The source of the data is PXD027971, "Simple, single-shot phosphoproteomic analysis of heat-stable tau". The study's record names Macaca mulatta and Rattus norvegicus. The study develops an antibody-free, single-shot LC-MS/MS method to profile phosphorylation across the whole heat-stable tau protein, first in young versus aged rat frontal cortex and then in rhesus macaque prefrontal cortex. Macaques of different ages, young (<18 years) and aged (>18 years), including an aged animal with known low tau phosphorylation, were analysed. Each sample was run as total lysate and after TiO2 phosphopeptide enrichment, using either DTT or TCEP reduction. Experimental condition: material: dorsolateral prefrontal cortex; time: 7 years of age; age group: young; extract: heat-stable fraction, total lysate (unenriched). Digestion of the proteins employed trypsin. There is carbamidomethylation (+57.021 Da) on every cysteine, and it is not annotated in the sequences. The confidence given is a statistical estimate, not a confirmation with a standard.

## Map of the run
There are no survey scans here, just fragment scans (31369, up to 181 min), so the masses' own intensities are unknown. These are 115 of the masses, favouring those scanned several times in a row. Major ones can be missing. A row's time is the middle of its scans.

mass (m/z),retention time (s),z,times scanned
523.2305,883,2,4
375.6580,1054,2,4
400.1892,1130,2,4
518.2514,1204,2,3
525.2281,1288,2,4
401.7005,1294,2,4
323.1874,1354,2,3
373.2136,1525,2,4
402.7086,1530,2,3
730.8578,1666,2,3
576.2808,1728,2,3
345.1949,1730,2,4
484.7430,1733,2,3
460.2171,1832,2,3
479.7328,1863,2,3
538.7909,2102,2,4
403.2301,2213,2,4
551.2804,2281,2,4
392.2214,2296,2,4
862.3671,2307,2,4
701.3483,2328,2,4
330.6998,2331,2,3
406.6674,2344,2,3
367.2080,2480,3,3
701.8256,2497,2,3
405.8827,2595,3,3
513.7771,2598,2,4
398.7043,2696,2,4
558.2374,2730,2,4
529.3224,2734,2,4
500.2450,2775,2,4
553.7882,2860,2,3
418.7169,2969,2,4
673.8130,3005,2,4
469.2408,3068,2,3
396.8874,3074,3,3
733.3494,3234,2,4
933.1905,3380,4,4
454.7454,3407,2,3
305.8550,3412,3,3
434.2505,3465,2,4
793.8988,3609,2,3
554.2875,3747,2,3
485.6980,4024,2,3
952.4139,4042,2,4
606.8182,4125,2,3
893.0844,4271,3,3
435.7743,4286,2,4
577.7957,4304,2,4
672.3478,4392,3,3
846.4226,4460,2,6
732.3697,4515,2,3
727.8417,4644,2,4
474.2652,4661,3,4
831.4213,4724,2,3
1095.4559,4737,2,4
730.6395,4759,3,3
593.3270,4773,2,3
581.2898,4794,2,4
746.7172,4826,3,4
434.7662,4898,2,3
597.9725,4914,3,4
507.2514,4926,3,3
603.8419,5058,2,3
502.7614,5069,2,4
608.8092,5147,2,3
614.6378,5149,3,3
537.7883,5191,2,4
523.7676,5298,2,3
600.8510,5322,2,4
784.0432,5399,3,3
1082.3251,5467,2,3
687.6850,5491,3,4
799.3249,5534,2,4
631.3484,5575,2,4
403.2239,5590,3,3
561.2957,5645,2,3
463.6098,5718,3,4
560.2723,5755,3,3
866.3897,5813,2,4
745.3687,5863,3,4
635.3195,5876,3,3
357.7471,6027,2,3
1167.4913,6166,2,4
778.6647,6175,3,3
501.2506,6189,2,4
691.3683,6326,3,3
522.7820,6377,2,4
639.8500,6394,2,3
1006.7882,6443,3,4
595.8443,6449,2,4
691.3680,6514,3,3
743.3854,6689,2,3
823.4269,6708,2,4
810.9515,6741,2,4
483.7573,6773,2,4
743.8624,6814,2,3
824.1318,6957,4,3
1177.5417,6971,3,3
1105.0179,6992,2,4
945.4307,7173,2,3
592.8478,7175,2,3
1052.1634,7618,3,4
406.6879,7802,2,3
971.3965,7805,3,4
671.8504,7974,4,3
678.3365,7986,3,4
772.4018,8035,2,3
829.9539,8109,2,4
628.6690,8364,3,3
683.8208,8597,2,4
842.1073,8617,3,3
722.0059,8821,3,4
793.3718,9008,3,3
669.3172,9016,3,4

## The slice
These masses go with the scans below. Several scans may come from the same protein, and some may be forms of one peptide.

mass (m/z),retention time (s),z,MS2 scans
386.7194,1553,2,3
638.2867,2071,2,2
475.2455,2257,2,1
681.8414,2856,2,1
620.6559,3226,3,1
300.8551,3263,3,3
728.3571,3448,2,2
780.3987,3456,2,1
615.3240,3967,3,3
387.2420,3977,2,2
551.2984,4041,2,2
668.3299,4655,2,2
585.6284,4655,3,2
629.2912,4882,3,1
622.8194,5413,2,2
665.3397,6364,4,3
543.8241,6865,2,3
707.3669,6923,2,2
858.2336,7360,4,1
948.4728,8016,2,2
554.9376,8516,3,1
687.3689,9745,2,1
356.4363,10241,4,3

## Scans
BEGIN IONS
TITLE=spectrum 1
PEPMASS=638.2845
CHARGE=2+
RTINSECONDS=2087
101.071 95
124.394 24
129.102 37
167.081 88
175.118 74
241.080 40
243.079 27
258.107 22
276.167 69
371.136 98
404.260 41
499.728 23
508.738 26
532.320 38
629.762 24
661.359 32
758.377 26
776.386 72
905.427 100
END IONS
Peak identities:
175.118,y1 +R
276.167,y2 +T
404.260,y3 +K
532.320,y4 +Q
661.359,y5 +E
776.386,y6 +D
905.427,y7 +E
243.079,b2 +(-17.03)-QM
371.136,b3 +Q
758.377,y6-H2O
508.738,y8-NH3²⁺
629.762,p-NH3²⁺
258.107,QE internal
101.071,Imm-Q
Peptide: (-17.03)-QMQEDEQKTR
Est. probability: 0.99
Source protein: Paralemmin-1 (PALM, A0A1D5QN16)

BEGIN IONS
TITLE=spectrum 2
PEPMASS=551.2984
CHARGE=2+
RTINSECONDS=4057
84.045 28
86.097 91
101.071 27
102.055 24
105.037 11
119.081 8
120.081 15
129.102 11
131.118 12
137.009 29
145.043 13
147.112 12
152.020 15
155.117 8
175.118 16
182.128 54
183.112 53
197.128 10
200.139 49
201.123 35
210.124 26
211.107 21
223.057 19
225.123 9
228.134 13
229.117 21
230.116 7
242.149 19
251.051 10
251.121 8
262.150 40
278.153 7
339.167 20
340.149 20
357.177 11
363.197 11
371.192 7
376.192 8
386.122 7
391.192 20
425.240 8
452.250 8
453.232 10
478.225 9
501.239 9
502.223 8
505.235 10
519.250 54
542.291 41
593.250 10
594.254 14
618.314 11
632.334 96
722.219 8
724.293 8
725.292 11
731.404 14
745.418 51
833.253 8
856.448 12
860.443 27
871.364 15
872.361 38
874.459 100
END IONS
Peak identities:
175.118,y1 +R
262.150,y2 +S
391.192,y3 +E
519.250,y4 +Q
632.334,y5 +L
745.418,y6 +I
874.459,y7 +E
228.134,b2 +QV
357.177,b3 +E
501.239,y4-H2O
502.223,y4-NH3
251.121,y4-H2O²⁺
856.448,y7-H2O
210.124,b2-H2O
211.107,b2-NH3
339.167,b3-H2O
340.149,b3-NH3
452.250,b4-H2O
453.232,b4-NH3
101.071,a1
200.139,a2
542.291,p-H2O²⁺
242.149,LQ internal
371.192,LQE internal
84.045,Imm-E-H2O
86.097,Imm-L/I
102.055,Imm-E
Peptide: QVEILQESR
Est. probability: 0.99
Source protein: Tubulin-specific chaperone A (TBCA, H9EXE9)
Probable second peptide in the scan: VEFMDDTSR/2 at m/z 550.24, with b2 229.117, y3 363.197, y4 478.225, y5 593.250, y6 724.293, y7 871.364

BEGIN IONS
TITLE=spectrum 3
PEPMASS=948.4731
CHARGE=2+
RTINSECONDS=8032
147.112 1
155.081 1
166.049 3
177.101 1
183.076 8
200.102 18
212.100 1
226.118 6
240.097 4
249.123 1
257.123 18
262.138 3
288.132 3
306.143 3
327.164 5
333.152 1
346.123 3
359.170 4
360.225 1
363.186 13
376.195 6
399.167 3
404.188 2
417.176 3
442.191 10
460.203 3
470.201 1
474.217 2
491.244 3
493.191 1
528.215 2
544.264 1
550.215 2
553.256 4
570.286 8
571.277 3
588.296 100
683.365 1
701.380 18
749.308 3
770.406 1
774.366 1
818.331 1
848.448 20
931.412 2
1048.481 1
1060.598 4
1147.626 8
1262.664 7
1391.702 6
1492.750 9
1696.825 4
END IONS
Peak identities:
147.112,y1 +K
262.138,y2 +D
363.186,y3 +T
491.244,y4 +Q
588.296,y5 +P
701.380,y6 +L
848.448,y7 +F
1060.598,y9 +IV
1147.626,y10 +S
1262.664,y11 +D
1391.702,y12 +E
1492.750,y13 +T
1696.825,y15 +GF
200.102,b2 +AQ
257.123,b3 +G
404.188,b4 +F
749.308,b7 +TED
1048.481,b10 +SIV
474.217,y4-NH3
570.286,y5-H2O
571.277,y5-NH3
683.365,y6-H2O
183.076,b2-NH3
240.097,b3-NH3
818.331,b8-H2O
931.412,b9-H2O
376.195,a4
226.118,PQ internal
249.123,FT internal
288.132,GFT-H2O internal
306.143,GFT internal
327.164,PQT internal
333.152,QGF internal
346.123,TED internal
360.225,IVF internal
442.191,PQTD internal
493.191,FTED internal
Peptide: AQGFTEDSIVFLPQTDK
Est. probability: 0.99
Source protein: Prostaglandin-H2 D-isomerase (PTGDS, F7EEW0)

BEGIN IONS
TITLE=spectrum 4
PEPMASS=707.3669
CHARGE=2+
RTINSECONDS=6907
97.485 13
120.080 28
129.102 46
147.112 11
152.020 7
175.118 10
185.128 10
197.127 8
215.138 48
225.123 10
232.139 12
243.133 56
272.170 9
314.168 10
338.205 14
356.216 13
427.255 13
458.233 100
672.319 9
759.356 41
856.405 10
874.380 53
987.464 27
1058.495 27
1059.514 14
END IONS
Peak identities:
175.118,y1 +R
232.139,y2 +G
458.233,y4 +PE
672.319,y6 +VD
759.356,y7 +S
874.380,y8 +D
987.464,y9 +L
1058.495,y10 +A
243.133,b2 +EL
356.216,b3 +L
427.255,b4 +A
225.123,b2-H2O
338.205,b3-H2O
215.138,a2
185.128,LA internal
Peptide: ELLALDSVDPEGR
Est. probability: 0.99
Source protein: BAG family molecular chaperone regulator 3 (BAG3, H9ZFL5)

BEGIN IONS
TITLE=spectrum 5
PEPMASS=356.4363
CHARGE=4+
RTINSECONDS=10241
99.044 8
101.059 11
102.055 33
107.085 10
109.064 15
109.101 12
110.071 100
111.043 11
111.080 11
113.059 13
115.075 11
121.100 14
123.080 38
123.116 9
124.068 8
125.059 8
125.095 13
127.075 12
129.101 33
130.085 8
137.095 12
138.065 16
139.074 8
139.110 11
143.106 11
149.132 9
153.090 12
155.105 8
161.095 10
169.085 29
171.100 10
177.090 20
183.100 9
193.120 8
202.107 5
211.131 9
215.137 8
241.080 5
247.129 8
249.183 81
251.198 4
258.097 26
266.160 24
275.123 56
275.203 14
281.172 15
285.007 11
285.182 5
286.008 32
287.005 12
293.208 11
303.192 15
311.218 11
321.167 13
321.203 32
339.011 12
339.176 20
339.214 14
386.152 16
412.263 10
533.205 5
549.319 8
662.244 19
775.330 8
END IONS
Peak identities:
275.203,y2 +KK
412.263,y3 +H
549.319,y4 +H
275.123,b2 +HH
138.065,b2²⁺
533.205,b4 +EE
662.244,b5 +E
775.330,b6 +I
129.101,y1-H2O
130.085,y1-NH3
386.152,b3-H2O
247.129,a2
102.055,Imm-E
110.071,Imm-H
Peptide: HHEEEIVHHKK
Est. probability: 0.99
Source protein: ATPase inhibitor, mitochondrial (ATP5IF1, F6ZXX7)

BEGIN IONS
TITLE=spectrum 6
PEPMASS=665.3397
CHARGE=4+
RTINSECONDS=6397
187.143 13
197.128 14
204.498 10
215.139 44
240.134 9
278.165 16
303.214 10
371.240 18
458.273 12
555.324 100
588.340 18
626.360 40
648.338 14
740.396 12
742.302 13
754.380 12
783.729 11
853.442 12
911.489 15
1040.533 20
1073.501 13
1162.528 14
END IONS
Peak identities:
371.240,y3 +PVR
458.273,y4 +S
555.324,y5 +P
278.165,y5²⁺
626.360,y6 +A
911.489,y9 +N(+0.98)AV
1040.533,y10 +E
1162.528,b11-H2O
215.139,a2
197.128,PV internal
240.134,APA internal
Peptide: EIEVLEHGDSAPAAAKEN(+0.98)AVAPSPVR
Est. probability: 0.60
Source protein: Paralemmin-1 (PALM, A0A1D5QN16), if the peptide is right

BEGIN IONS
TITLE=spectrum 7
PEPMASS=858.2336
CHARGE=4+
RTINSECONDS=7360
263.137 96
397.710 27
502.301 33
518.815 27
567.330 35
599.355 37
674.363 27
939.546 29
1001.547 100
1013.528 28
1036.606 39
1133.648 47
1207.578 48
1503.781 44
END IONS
Peak identities:
939.546,y9
1036.606,y10 +P
1133.648,y11 +P
567.330,y11²⁺
1001.547,b10
1503.781,b15
502.301,PPPPL internal
599.355,PPPPPL internal
Peptide: TAPPRPNVPAPPPPNPPPPPPPLPPPLPSSTPIK with an M+1 precursor
Est. probability: 0.60
Source protein: WAS/WASL interacting protein family member 3 (WIPF3, A0A1D5RB54), if the peptide is right

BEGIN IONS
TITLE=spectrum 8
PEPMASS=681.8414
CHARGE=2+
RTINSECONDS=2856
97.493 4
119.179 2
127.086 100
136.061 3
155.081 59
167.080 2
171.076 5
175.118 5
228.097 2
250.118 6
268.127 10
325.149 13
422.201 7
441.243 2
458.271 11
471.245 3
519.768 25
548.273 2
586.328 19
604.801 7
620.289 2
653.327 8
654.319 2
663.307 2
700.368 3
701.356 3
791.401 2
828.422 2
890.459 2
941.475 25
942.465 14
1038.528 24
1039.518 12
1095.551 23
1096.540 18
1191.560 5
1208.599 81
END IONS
Peak identities:
175.118,y1 +R
458.271,y4 +P(+15.99)GL
586.328,y6 +GA
700.368,y7 +N
828.422,y9 +GA
941.475,y10 +P(+15.99)
471.245,y10²⁺
1038.528,y11 +P
519.768,y11²⁺
1095.551,y12 +G
548.273,y12²⁺
1208.599,y13 +P(+15.99)
604.801,y13²⁺
653.327,y14²⁺ +P
155.081,b2 +GP
268.127,b3 +P(+15.99)
325.149,b4 +G
422.201,b5 +P
663.307,b8 +P(+15.99)GA
441.243,y4-NH3
1191.560,y13-NH3
250.118,b3-H2O
127.086,a2
171.076,P(+15.99)G internal
Peptide: GPP(+15.99)GPP(+15.99)GANGAP(+15.99)GLR
Est. probability: 0.75
Source protein: Collagen alpha-1(III) chain preproprotein (COL3A1, H9YUF2), if the peptide is right

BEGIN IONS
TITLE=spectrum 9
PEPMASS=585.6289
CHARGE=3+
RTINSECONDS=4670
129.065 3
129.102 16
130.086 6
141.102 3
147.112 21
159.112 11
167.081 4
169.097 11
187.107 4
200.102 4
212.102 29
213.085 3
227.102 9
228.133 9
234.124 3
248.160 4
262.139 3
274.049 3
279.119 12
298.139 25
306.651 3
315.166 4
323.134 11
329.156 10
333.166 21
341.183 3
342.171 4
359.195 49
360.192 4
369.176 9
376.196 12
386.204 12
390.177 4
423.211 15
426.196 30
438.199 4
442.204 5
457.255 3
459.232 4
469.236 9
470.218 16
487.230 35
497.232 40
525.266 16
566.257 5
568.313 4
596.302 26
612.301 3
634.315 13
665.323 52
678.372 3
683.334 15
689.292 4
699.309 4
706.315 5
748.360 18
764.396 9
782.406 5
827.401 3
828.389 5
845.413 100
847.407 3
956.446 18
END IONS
Peak identities:
147.112,y1 +K
262.139,y2 +D
359.195,y3 +P
634.315,y5 +FQ
748.360,y6 +N
845.413,y7 +P
423.211,y7²⁺
169.097,b2 +AP
298.139,b3 +E
369.176,b4 +A
497.232,b5 +Q
596.302,b6 +V
683.334,b7 +S
782.406,b8 +V
129.102,y1-H2O
130.086,y1-NH3
341.183,y3-H2O
469.236,y4-H2O
827.401,y7-H2O
828.389,y7-NH3
956.446,y8-NH3
665.323,b7-H2O
764.396,b8-H2O
141.102,a2
159.112,VS-CO internal
187.107,VS internal
200.102,AQ internal
212.102,PN internal
213.085,PD internal
227.102,PE internal
228.133,QV internal
315.166,QVS internal
386.204,AQVS internal
390.177,NFQ internal
426.196,PEAQ internal
487.230,QPNF internal
525.266,PEAQV internal
612.301,PEAQVS internal
699.309,PNFQPD internal
Peptide: APEAQVSVQPNFQPDK
Est. probability: 0.99
Source protein: Prostaglandin-H2 D-isomerase (PTGDS, F7EEW0)

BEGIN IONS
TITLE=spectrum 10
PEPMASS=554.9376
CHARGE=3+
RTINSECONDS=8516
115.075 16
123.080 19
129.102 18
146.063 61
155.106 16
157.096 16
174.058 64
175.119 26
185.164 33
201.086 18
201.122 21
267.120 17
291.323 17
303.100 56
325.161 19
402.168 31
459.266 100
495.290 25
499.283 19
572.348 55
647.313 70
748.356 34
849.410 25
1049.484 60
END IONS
Peak identities:
175.119,y1 +R
647.313,y5
748.356,y6 +T
849.410,y7 +T
1049.484,y9 +AE
174.058,b1 +(+42.01)-M
303.100,b2 +E
402.168,b3 +V
146.063,a1
201.086,AE internal
Peptide: (+42.01)-MEVLVAETTSQQER
Est. probability: 0.99
Source protein: Paralemmin-1 (PALM, A0A1D5QN16)

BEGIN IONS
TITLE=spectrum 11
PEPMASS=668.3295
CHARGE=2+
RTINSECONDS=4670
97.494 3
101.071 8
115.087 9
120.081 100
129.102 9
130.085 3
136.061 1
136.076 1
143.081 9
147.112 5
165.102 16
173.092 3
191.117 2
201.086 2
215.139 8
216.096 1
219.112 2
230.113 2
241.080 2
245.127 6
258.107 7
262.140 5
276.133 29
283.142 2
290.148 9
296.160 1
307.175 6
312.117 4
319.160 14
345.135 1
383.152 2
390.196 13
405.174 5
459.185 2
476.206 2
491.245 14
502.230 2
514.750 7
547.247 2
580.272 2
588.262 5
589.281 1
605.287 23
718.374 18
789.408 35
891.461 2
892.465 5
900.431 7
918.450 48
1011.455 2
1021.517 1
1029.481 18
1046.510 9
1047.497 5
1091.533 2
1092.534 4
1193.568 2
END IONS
Peak identities:
147.112,y1 +K
262.140,y2 +D
319.160,y3 +G
390.196,y4 +A
491.245,y5 +T
605.287,y6 +N
718.374,y7 +L
789.408,y8 +A
918.450,y9 +E
1046.510,y10 +Q
1193.568,y11 +F
143.081,b2 +AA
290.148,b3 +F
547.247,b5 +QE
129.102,y1-H2O
130.085,y1-NH3
588.262,y6-NH3
900.431,y9-H2O
1029.481,y10-NH3
514.750,y10-H2O²⁺
115.087,a2
173.092,TA internal
191.117,AF-CO internal
201.086,EA internal
216.096,NT internal
219.112,AF internal
230.113,TAG internal
258.107,QE internal
276.133,FQ internal
405.174,FQE internal
101.071,Imm-Q
120.081,Imm-F
Peptide: AAFQEALNTAGDK
Est. probability: 0.99
Source protein: a variant or close relative of Thioredoxin (TXN, P29451)

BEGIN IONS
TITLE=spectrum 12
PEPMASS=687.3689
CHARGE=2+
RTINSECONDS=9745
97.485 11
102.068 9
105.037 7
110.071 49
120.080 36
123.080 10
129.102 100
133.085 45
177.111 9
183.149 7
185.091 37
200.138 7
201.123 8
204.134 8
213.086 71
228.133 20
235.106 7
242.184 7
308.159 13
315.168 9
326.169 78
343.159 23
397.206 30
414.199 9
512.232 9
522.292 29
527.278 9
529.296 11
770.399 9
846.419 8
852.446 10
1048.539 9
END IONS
Peak identities:
522.292,y4
213.086,b2 +DP
326.169,b3 +L
397.206,b4 +A
512.232,b5 +D
852.446,b8 +LNI
308.159,b3-H2O
185.091,a2
200.138,LN-CO internal
228.133,LN internal
242.184,IK internal
343.159,DLN internal
414.199,ADLN internal
120.080,Imm-F
Peptide: DPLADLNIKDFL
Est. probability: 0.90
Source protein: Clathrin coat assembly protein AP180 (SNAP91, F6VKT2)

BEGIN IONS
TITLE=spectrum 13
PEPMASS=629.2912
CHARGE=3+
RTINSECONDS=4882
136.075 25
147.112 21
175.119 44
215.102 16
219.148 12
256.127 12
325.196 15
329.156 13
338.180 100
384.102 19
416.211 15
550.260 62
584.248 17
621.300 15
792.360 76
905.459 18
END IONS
Peak identities:
175.119,y1 +R
338.180,y2 +Y
550.260,y4 +PD
621.300,y5 +A
792.360,y7 +GN
215.102,b2 +VD
136.075,Imm-Y
Peptide: VDSAATSGYEIGNAPDYR
Est. probability: 0.90
Source protein: Low molecular weight phosphotyrosine protein phosphatase (ACP1, F7HJ25)

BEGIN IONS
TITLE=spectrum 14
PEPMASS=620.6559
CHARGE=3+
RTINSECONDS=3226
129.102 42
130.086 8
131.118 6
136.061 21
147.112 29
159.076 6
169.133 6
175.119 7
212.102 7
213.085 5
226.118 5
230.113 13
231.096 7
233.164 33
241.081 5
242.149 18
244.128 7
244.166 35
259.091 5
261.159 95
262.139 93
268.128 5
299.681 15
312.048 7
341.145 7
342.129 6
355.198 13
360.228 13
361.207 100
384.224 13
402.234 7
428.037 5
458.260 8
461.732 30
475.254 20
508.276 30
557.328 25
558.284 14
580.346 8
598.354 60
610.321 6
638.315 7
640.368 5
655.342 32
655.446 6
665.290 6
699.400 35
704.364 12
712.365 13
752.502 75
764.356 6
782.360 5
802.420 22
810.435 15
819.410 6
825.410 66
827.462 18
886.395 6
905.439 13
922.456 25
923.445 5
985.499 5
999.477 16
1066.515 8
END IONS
Peak identities:
147.112,y1 +K
244.166,y2 +P
402.234,y4 +GT
598.354,y6 +PV
299.681,y6²⁺
699.400,y7 +T
827.462,y8 +Q
458.260,b4
557.328,b5 +V
704.364,b6 +M(+15.99)
905.439,b8 +NS
129.102,y1-H2O
130.086,y1-NH3
384.224,y4-H2O
242.149,y5-H2O²⁺
580.346,y6-H2O
810.435,y8-NH3
640.368,b6-CH4SO
355.198,TPVG internal
Peptide: KTEVVM(+15.99)NSQQTPVGTPK
Est. probability: 0.99
Source protein: Paralemmin-1 (PALM, A0A1D5QN16)

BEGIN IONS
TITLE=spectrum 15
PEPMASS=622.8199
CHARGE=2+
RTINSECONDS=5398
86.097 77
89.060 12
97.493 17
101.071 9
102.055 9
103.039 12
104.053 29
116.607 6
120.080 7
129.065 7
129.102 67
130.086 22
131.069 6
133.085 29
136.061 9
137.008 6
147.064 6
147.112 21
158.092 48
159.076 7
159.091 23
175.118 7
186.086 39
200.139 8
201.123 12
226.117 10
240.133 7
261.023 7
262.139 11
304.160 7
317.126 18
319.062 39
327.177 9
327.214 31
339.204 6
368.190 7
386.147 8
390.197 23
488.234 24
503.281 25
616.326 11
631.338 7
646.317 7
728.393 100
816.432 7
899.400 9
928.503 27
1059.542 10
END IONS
Peak identities:
147.112,y1 +K
390.197,y3 +NE
503.281,y4 +L
631.338,y5 +Q
728.393,y6 +P
928.503,y8 +SL
1059.542,y9 +M
186.086,b2 +NA
317.126,b3 +M
129.102,y1-H2O
130.086,y1-NH3
386.147,b4-H2O
158.092,a2
201.123,SL internal
226.117,PQ internal
339.204,LPQ internal
86.097,Imm-L/I
101.071,Imm-Q
102.055,Imm-E
104.053,Imm-M
Peptide: NAMSLPQLNEK
Est. probability: 0.99
Source protein: CDC42 effector protein 4 (CDC42EP4, F7F354)

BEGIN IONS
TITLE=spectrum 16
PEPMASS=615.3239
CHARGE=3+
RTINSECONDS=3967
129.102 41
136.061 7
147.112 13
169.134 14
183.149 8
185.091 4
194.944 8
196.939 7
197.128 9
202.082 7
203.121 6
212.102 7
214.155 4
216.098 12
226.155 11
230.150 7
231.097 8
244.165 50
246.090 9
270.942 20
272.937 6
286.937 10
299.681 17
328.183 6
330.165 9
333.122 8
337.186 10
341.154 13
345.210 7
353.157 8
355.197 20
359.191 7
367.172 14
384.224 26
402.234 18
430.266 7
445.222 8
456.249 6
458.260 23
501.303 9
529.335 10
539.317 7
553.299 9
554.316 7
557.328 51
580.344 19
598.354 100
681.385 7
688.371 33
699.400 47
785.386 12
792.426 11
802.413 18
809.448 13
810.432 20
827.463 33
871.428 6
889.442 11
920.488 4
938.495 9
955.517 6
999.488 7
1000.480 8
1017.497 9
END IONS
Relative to scan 14, this peptide measures about 16.00 Da lighter. Recurring here: that scan's b5, y1, y2, y4, y6, y6²⁺, y7 and y8. Moved by the same mass: scan 14's b6 to 688.371, b8 to 889.442.
Peak identities:
147.112,y1 +K
244.165,y2 +P
345.210,y3 +T
402.234,y4 +G
501.303,y5 +V
598.354,y6 +P
299.681,y6²⁺
699.400,y7 +T
827.463,y8 +Q
955.517,y9 +Q
230.150,b2 +KT
359.191,b3 +E
458.260,b4 +V
557.328,b5 +V
688.371,b6 +M
802.413,b7 +N
889.442,b8 +S
445.222,b8²⁺
1017.497,b9 +Q
129.102,y1-H2O
226.155,y2-H2O
328.183,y3-NH3
384.224,y4-H2O
580.344,y6-H2O
681.385,y7-H2O
809.448,y8-H2O
810.432,y8-NH3
938.495,y9-NH3
539.317,b5-H2O
785.386,b7-NH3
871.428,b8-H2O
999.488,b9-H2O
1000.480,b9-NH3
430.266,a4
529.335,a5
169.134,PV-CO internal
197.128,PV internal
202.082,NS internal
216.098,SQ internal
231.097,TE internal
246.090,MN internal
330.165,TEV internal
333.122,MNS internal
355.197,TPVG internal
Peptide: KTEVVMNSQQTPVGTPK
Est. probability: 0.99
Source protein: Paralemmin-1 (PALM, A0A1D5QN16)

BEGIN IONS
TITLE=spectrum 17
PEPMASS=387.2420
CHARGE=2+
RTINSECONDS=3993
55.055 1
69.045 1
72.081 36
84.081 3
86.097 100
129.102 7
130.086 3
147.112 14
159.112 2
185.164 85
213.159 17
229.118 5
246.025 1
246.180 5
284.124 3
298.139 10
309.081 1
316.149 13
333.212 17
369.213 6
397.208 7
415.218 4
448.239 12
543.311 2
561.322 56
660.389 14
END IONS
Peak identities:
147.112,y1 +K
246.180,y2 +V
333.212,y3 +S
448.239,y4 +D
561.322,y5 +L
660.389,y6 +V
213.159,b2 +LV
129.102,y1-H2O
130.086,y1-NH3
543.311,y5-H2O
185.164,a2
229.118,LD internal
298.139,LDS-H2O internal
316.149,LDS internal
415.218,VLDS internal
72.081,Imm-V
84.081,Imm-K-NH3
86.097,Imm-L/I
Peptide: LVLDSVK
Est. probability: 0.85
Next best: IVLDSVK, 0.10
Source protein: Tubulin-specific chaperone A (TBCA, H9EXE9)

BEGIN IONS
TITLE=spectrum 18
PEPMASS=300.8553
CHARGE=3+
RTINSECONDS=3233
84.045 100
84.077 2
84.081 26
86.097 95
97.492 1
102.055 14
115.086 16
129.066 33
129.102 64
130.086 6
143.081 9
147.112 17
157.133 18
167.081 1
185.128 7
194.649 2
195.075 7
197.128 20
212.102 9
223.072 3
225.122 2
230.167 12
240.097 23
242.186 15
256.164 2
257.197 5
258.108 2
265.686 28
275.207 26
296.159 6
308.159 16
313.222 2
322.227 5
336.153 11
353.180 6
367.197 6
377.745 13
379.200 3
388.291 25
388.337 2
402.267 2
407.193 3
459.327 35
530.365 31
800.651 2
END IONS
Peak identities:
147.112,y1 +K
275.207,y2 +K
388.291,y3 +L
194.649,y3²⁺
459.327,y4 +A
230.167,y4²⁺
530.365,y5 +A
265.686,y5²⁺
322.227,y6²⁺ +L
258.108,b2 +EQ
129.102,y1-H2O
130.086,y1-NH3
257.197,y2-H2O
377.745,y7-NH3²⁺
240.097,b2-H2O
353.180,b3-H2O
102.055,a1
115.086,AA-CO internal
143.081,AA internal
157.133,LA-CO internal
185.128,LA internal
242.186,LK internal
256.164,LAA internal
313.222,ALK internal
84.045,Imm-E-H2O
84.081,Imm-K-NH3
86.097,Imm-L/I
Peptide: EQLAALKK
Est. probability: 0.99
Source protein: ATPase inhibitor, mitochondrial (ATP5IF1, F6ZXX7)

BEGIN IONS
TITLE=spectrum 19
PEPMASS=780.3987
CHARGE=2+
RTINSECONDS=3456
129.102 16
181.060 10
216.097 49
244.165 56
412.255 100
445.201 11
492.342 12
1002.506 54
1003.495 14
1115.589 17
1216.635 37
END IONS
Peak identities:
244.165,y2 +PK
412.255,y4 +PA
1002.506,y10
1115.589,y11 +L
1216.635,y12 +T
216.097,b2 +SQ
445.201,b4 +QT
129.102,y1-H2O
Peptide: SQQTLDTTSSVPAPK
Est. probability: 0.90
Source protein: Ubiquitin-associated protein 2 (UBAP2, H9ZB74)

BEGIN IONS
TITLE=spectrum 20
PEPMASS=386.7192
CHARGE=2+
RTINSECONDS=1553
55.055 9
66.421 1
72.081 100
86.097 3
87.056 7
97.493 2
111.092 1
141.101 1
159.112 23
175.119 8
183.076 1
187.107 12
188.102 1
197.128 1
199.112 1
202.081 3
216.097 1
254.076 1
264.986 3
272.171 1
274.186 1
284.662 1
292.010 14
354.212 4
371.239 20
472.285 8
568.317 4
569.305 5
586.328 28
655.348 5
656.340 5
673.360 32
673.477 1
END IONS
Peak identities:
175.119,y1 +R
274.186,y2 +V
371.239,y3 +P
472.285,y4 +T
586.328,y5 +N
673.360,y6 +S
187.107,b2 +VS
354.212,y3-NH3
568.317,y5-H2O
569.305,y5-NH3
284.662,y5-H2O²⁺
655.348,y6-H2O
656.340,y6-NH3
159.112,a2
188.102,NT-CO internal
197.128,PV internal
202.081,SN internal
216.097,NT internal
72.081,Imm-V
87.056,Imm-N
Peptide: VSNTPVR
Est. probability: 0.99
Source protein: Paralemmin-1 (PALM, A0A1D5QN16)

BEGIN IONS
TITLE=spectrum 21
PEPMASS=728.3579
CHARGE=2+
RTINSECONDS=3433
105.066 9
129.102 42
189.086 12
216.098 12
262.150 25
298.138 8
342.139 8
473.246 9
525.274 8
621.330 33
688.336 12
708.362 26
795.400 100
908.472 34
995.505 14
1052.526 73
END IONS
Peak identities:
262.150,y2 +SR
621.330,y5 +PVY
708.362,y6 +S
795.400,y7 +S
908.472,y8 +I
995.505,y9 +S
1052.526,y10 +G
189.086,b2 +ST
216.098,SQ internal
Peptide: STSQGSISSPVYSR
Est. probability: 0.99
Source protein: Actin binding LIM protein 1 (ABLIM1, F6YH36)

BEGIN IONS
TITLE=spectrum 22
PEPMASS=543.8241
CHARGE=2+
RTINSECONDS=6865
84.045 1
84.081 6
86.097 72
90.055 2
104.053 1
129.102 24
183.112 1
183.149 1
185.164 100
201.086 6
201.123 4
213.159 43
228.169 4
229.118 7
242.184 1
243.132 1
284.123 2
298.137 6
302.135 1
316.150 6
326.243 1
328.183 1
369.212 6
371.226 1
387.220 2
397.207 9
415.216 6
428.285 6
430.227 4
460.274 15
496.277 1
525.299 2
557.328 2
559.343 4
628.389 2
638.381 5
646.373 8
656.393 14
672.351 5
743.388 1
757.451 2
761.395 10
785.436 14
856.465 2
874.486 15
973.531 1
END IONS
Compared with scan 17, the neutral mass is about 313.16 Da heavier. The peaks in common include scan 17's b2. Moved by the same mass: scan 17's y1 to 460.274 (y4 here), y2 to 559.343 (y5 here), y3 to 646.373 (y6 here), y4 to 761.395 (y7 here), y5 to 874.486 (y8 here).
Peak identities:
90.055,y1 +A
460.274,y4 +KLE
559.343,y5 +V
646.373,y6 +S
761.395,y7 +D
874.486,y8 +L
213.159,b2 +LV
326.243,b3 +L
201.086,y2-H2O
743.388,y7-H2O
856.465,y8-H2O
185.164,a2
201.123,LD-CO internal
228.169,VK internal
229.118,LD internal
242.184,KL internal
243.132,LE internal
284.123,DSV-H2O internal
298.137,LDS-H2O internal
302.135,DSV internal
316.150,LDS internal
328.183,VLD internal
371.226,KLE internal
415.216,VLDS internal
428.285,SVKL internal
430.227,DSVK internal
84.045,Imm-E-H2O
84.081,Imm-K-NH3
86.097,Imm-L/I
Peptide: LVLDSVKLEA
Est. probability: 0.85
Next best: IVLDSVKLEA, 0.10
Source protein: Tubulin-specific chaperone A (TBCA, H9EXE9)

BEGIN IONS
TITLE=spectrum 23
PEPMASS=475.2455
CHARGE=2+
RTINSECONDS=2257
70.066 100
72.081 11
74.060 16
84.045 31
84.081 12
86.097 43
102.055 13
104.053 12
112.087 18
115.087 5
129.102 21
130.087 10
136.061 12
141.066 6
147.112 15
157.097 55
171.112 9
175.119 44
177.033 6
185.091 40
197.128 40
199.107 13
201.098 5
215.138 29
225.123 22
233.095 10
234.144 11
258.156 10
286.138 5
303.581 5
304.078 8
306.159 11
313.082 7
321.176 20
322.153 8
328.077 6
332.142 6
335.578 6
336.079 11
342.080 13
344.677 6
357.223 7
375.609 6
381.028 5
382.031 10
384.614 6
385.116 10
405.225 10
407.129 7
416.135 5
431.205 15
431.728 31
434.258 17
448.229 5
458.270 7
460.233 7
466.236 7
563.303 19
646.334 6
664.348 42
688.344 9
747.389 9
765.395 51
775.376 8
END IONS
Peak identities:
147.112,y1 +K
234.144,y2 +S
321.176,y3 +S
434.258,y4 +L
563.303,y5 +E
664.348,y6 +T
765.395,y7 +T
431.728,y8²⁺ +P
185.091,b2 +SP
286.138,b3 +T
129.102,y1-H2O
130.087,y1-NH3
646.334,y6-H2O
747.389,y7-H2O
157.097,a2
466.236,p-H2O²⁺
171.112,PT-CO internal
199.107,PT internal
332.142,TTE internal
70.066,Imm-P
74.060,Imm-T
84.045,Imm-E-H2O
84.081,Imm-K-NH3
86.097,Imm-L/I
102.055,Imm-E
Peptide: SPTTELSSK
Est. probability: 0.99
Source protein: WAS/WASL interacting protein family member 3 (WIPF3, A0A1D5RB54)

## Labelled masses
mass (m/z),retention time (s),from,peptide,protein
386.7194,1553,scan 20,VSNTPVR,PALM
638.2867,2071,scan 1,(-17.03)-QMQEDEQKTR,PALM
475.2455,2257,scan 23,SPTTELSSK,WIPF3
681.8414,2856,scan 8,GPP(+15.99)GPP(+15.99)GANGAP(+15.99)GLR (uncertain),"COL3A1, if the peptide is right"
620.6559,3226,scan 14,KTEVVM(+15.99)NSQQTPVGTPK,PALM
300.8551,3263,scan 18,EQLAALKK,ATP5IF1
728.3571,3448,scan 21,STSQGSISSPVYSR,ABLIM1
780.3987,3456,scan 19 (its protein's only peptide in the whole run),SQQTLDTTSSVPAPK,UBAP2 (rests on one peptide)
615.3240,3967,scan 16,KTEVVMNSQQTPVGTPK,PALM
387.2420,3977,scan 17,LVLDSVK,TBCA
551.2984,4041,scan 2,QVEILQESR,TBCA
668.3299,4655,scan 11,AAFQEALNTAGDK,a variant or close relative of TXN
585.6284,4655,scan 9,APEAQVSVQPNFQPDK,PTGDS
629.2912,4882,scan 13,VDSAATSGYEIGNAPDYR,ACP1
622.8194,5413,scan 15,NAMSLPQLNEK,CDC42EP4
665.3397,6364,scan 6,EIEVLEHGDSAPAAAKEN(+0.98)AVAPSPVR (uncertain),"PALM, if the peptide is right"
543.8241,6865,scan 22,LVLDSVKLEA,TBCA
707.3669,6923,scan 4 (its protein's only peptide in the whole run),ELLALDSVDPEGR,BAG3 (rests on one peptide)
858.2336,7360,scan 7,TAPPRPNVPAPPPPNPPPPPPPLPPPLPSSTPIK with an M+1 precursor (uncertain),"WIPF3, if the peptide is right"
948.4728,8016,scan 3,AQGFTEDSIVFLPQTDK,PTGDS
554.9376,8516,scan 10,(+42.01)-MEVLVAETTSQQER,PALM
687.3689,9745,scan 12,DPLADLNIKDFL,SNAP91
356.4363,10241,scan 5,HHEEEIVHHKK,ATP5IF1

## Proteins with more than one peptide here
- Scans 1, 10, 14, 16 and 20: 4 peptides of Paralemmin-1 (PALM, A0A1D5QN16). These scans cover residues 1-14, 73-82, 131-147 and 151-157 of its 387 residues. Scan 6 may belong here too.
- Scans 2, 17 and 22: 3 peptides of Tubulin-specific chaperone A (TBCA, H9EXE9). These scans cover residues 53-61 and 99-108 of its 108 residues.
- Scans 3 and 9: 2 peptides of Prostaglandin-H2 D-isomerase (PTGDS, F7EEW0). These scans cover residues 23-38 and 169-185 of its 190 residues.
- Scans 5 and 18: 2 peptides of ATPase inhibitor, mitochondrial (ATP5IF1, F6ZXX7). These scans cover residues 65-83 of its 106 residues.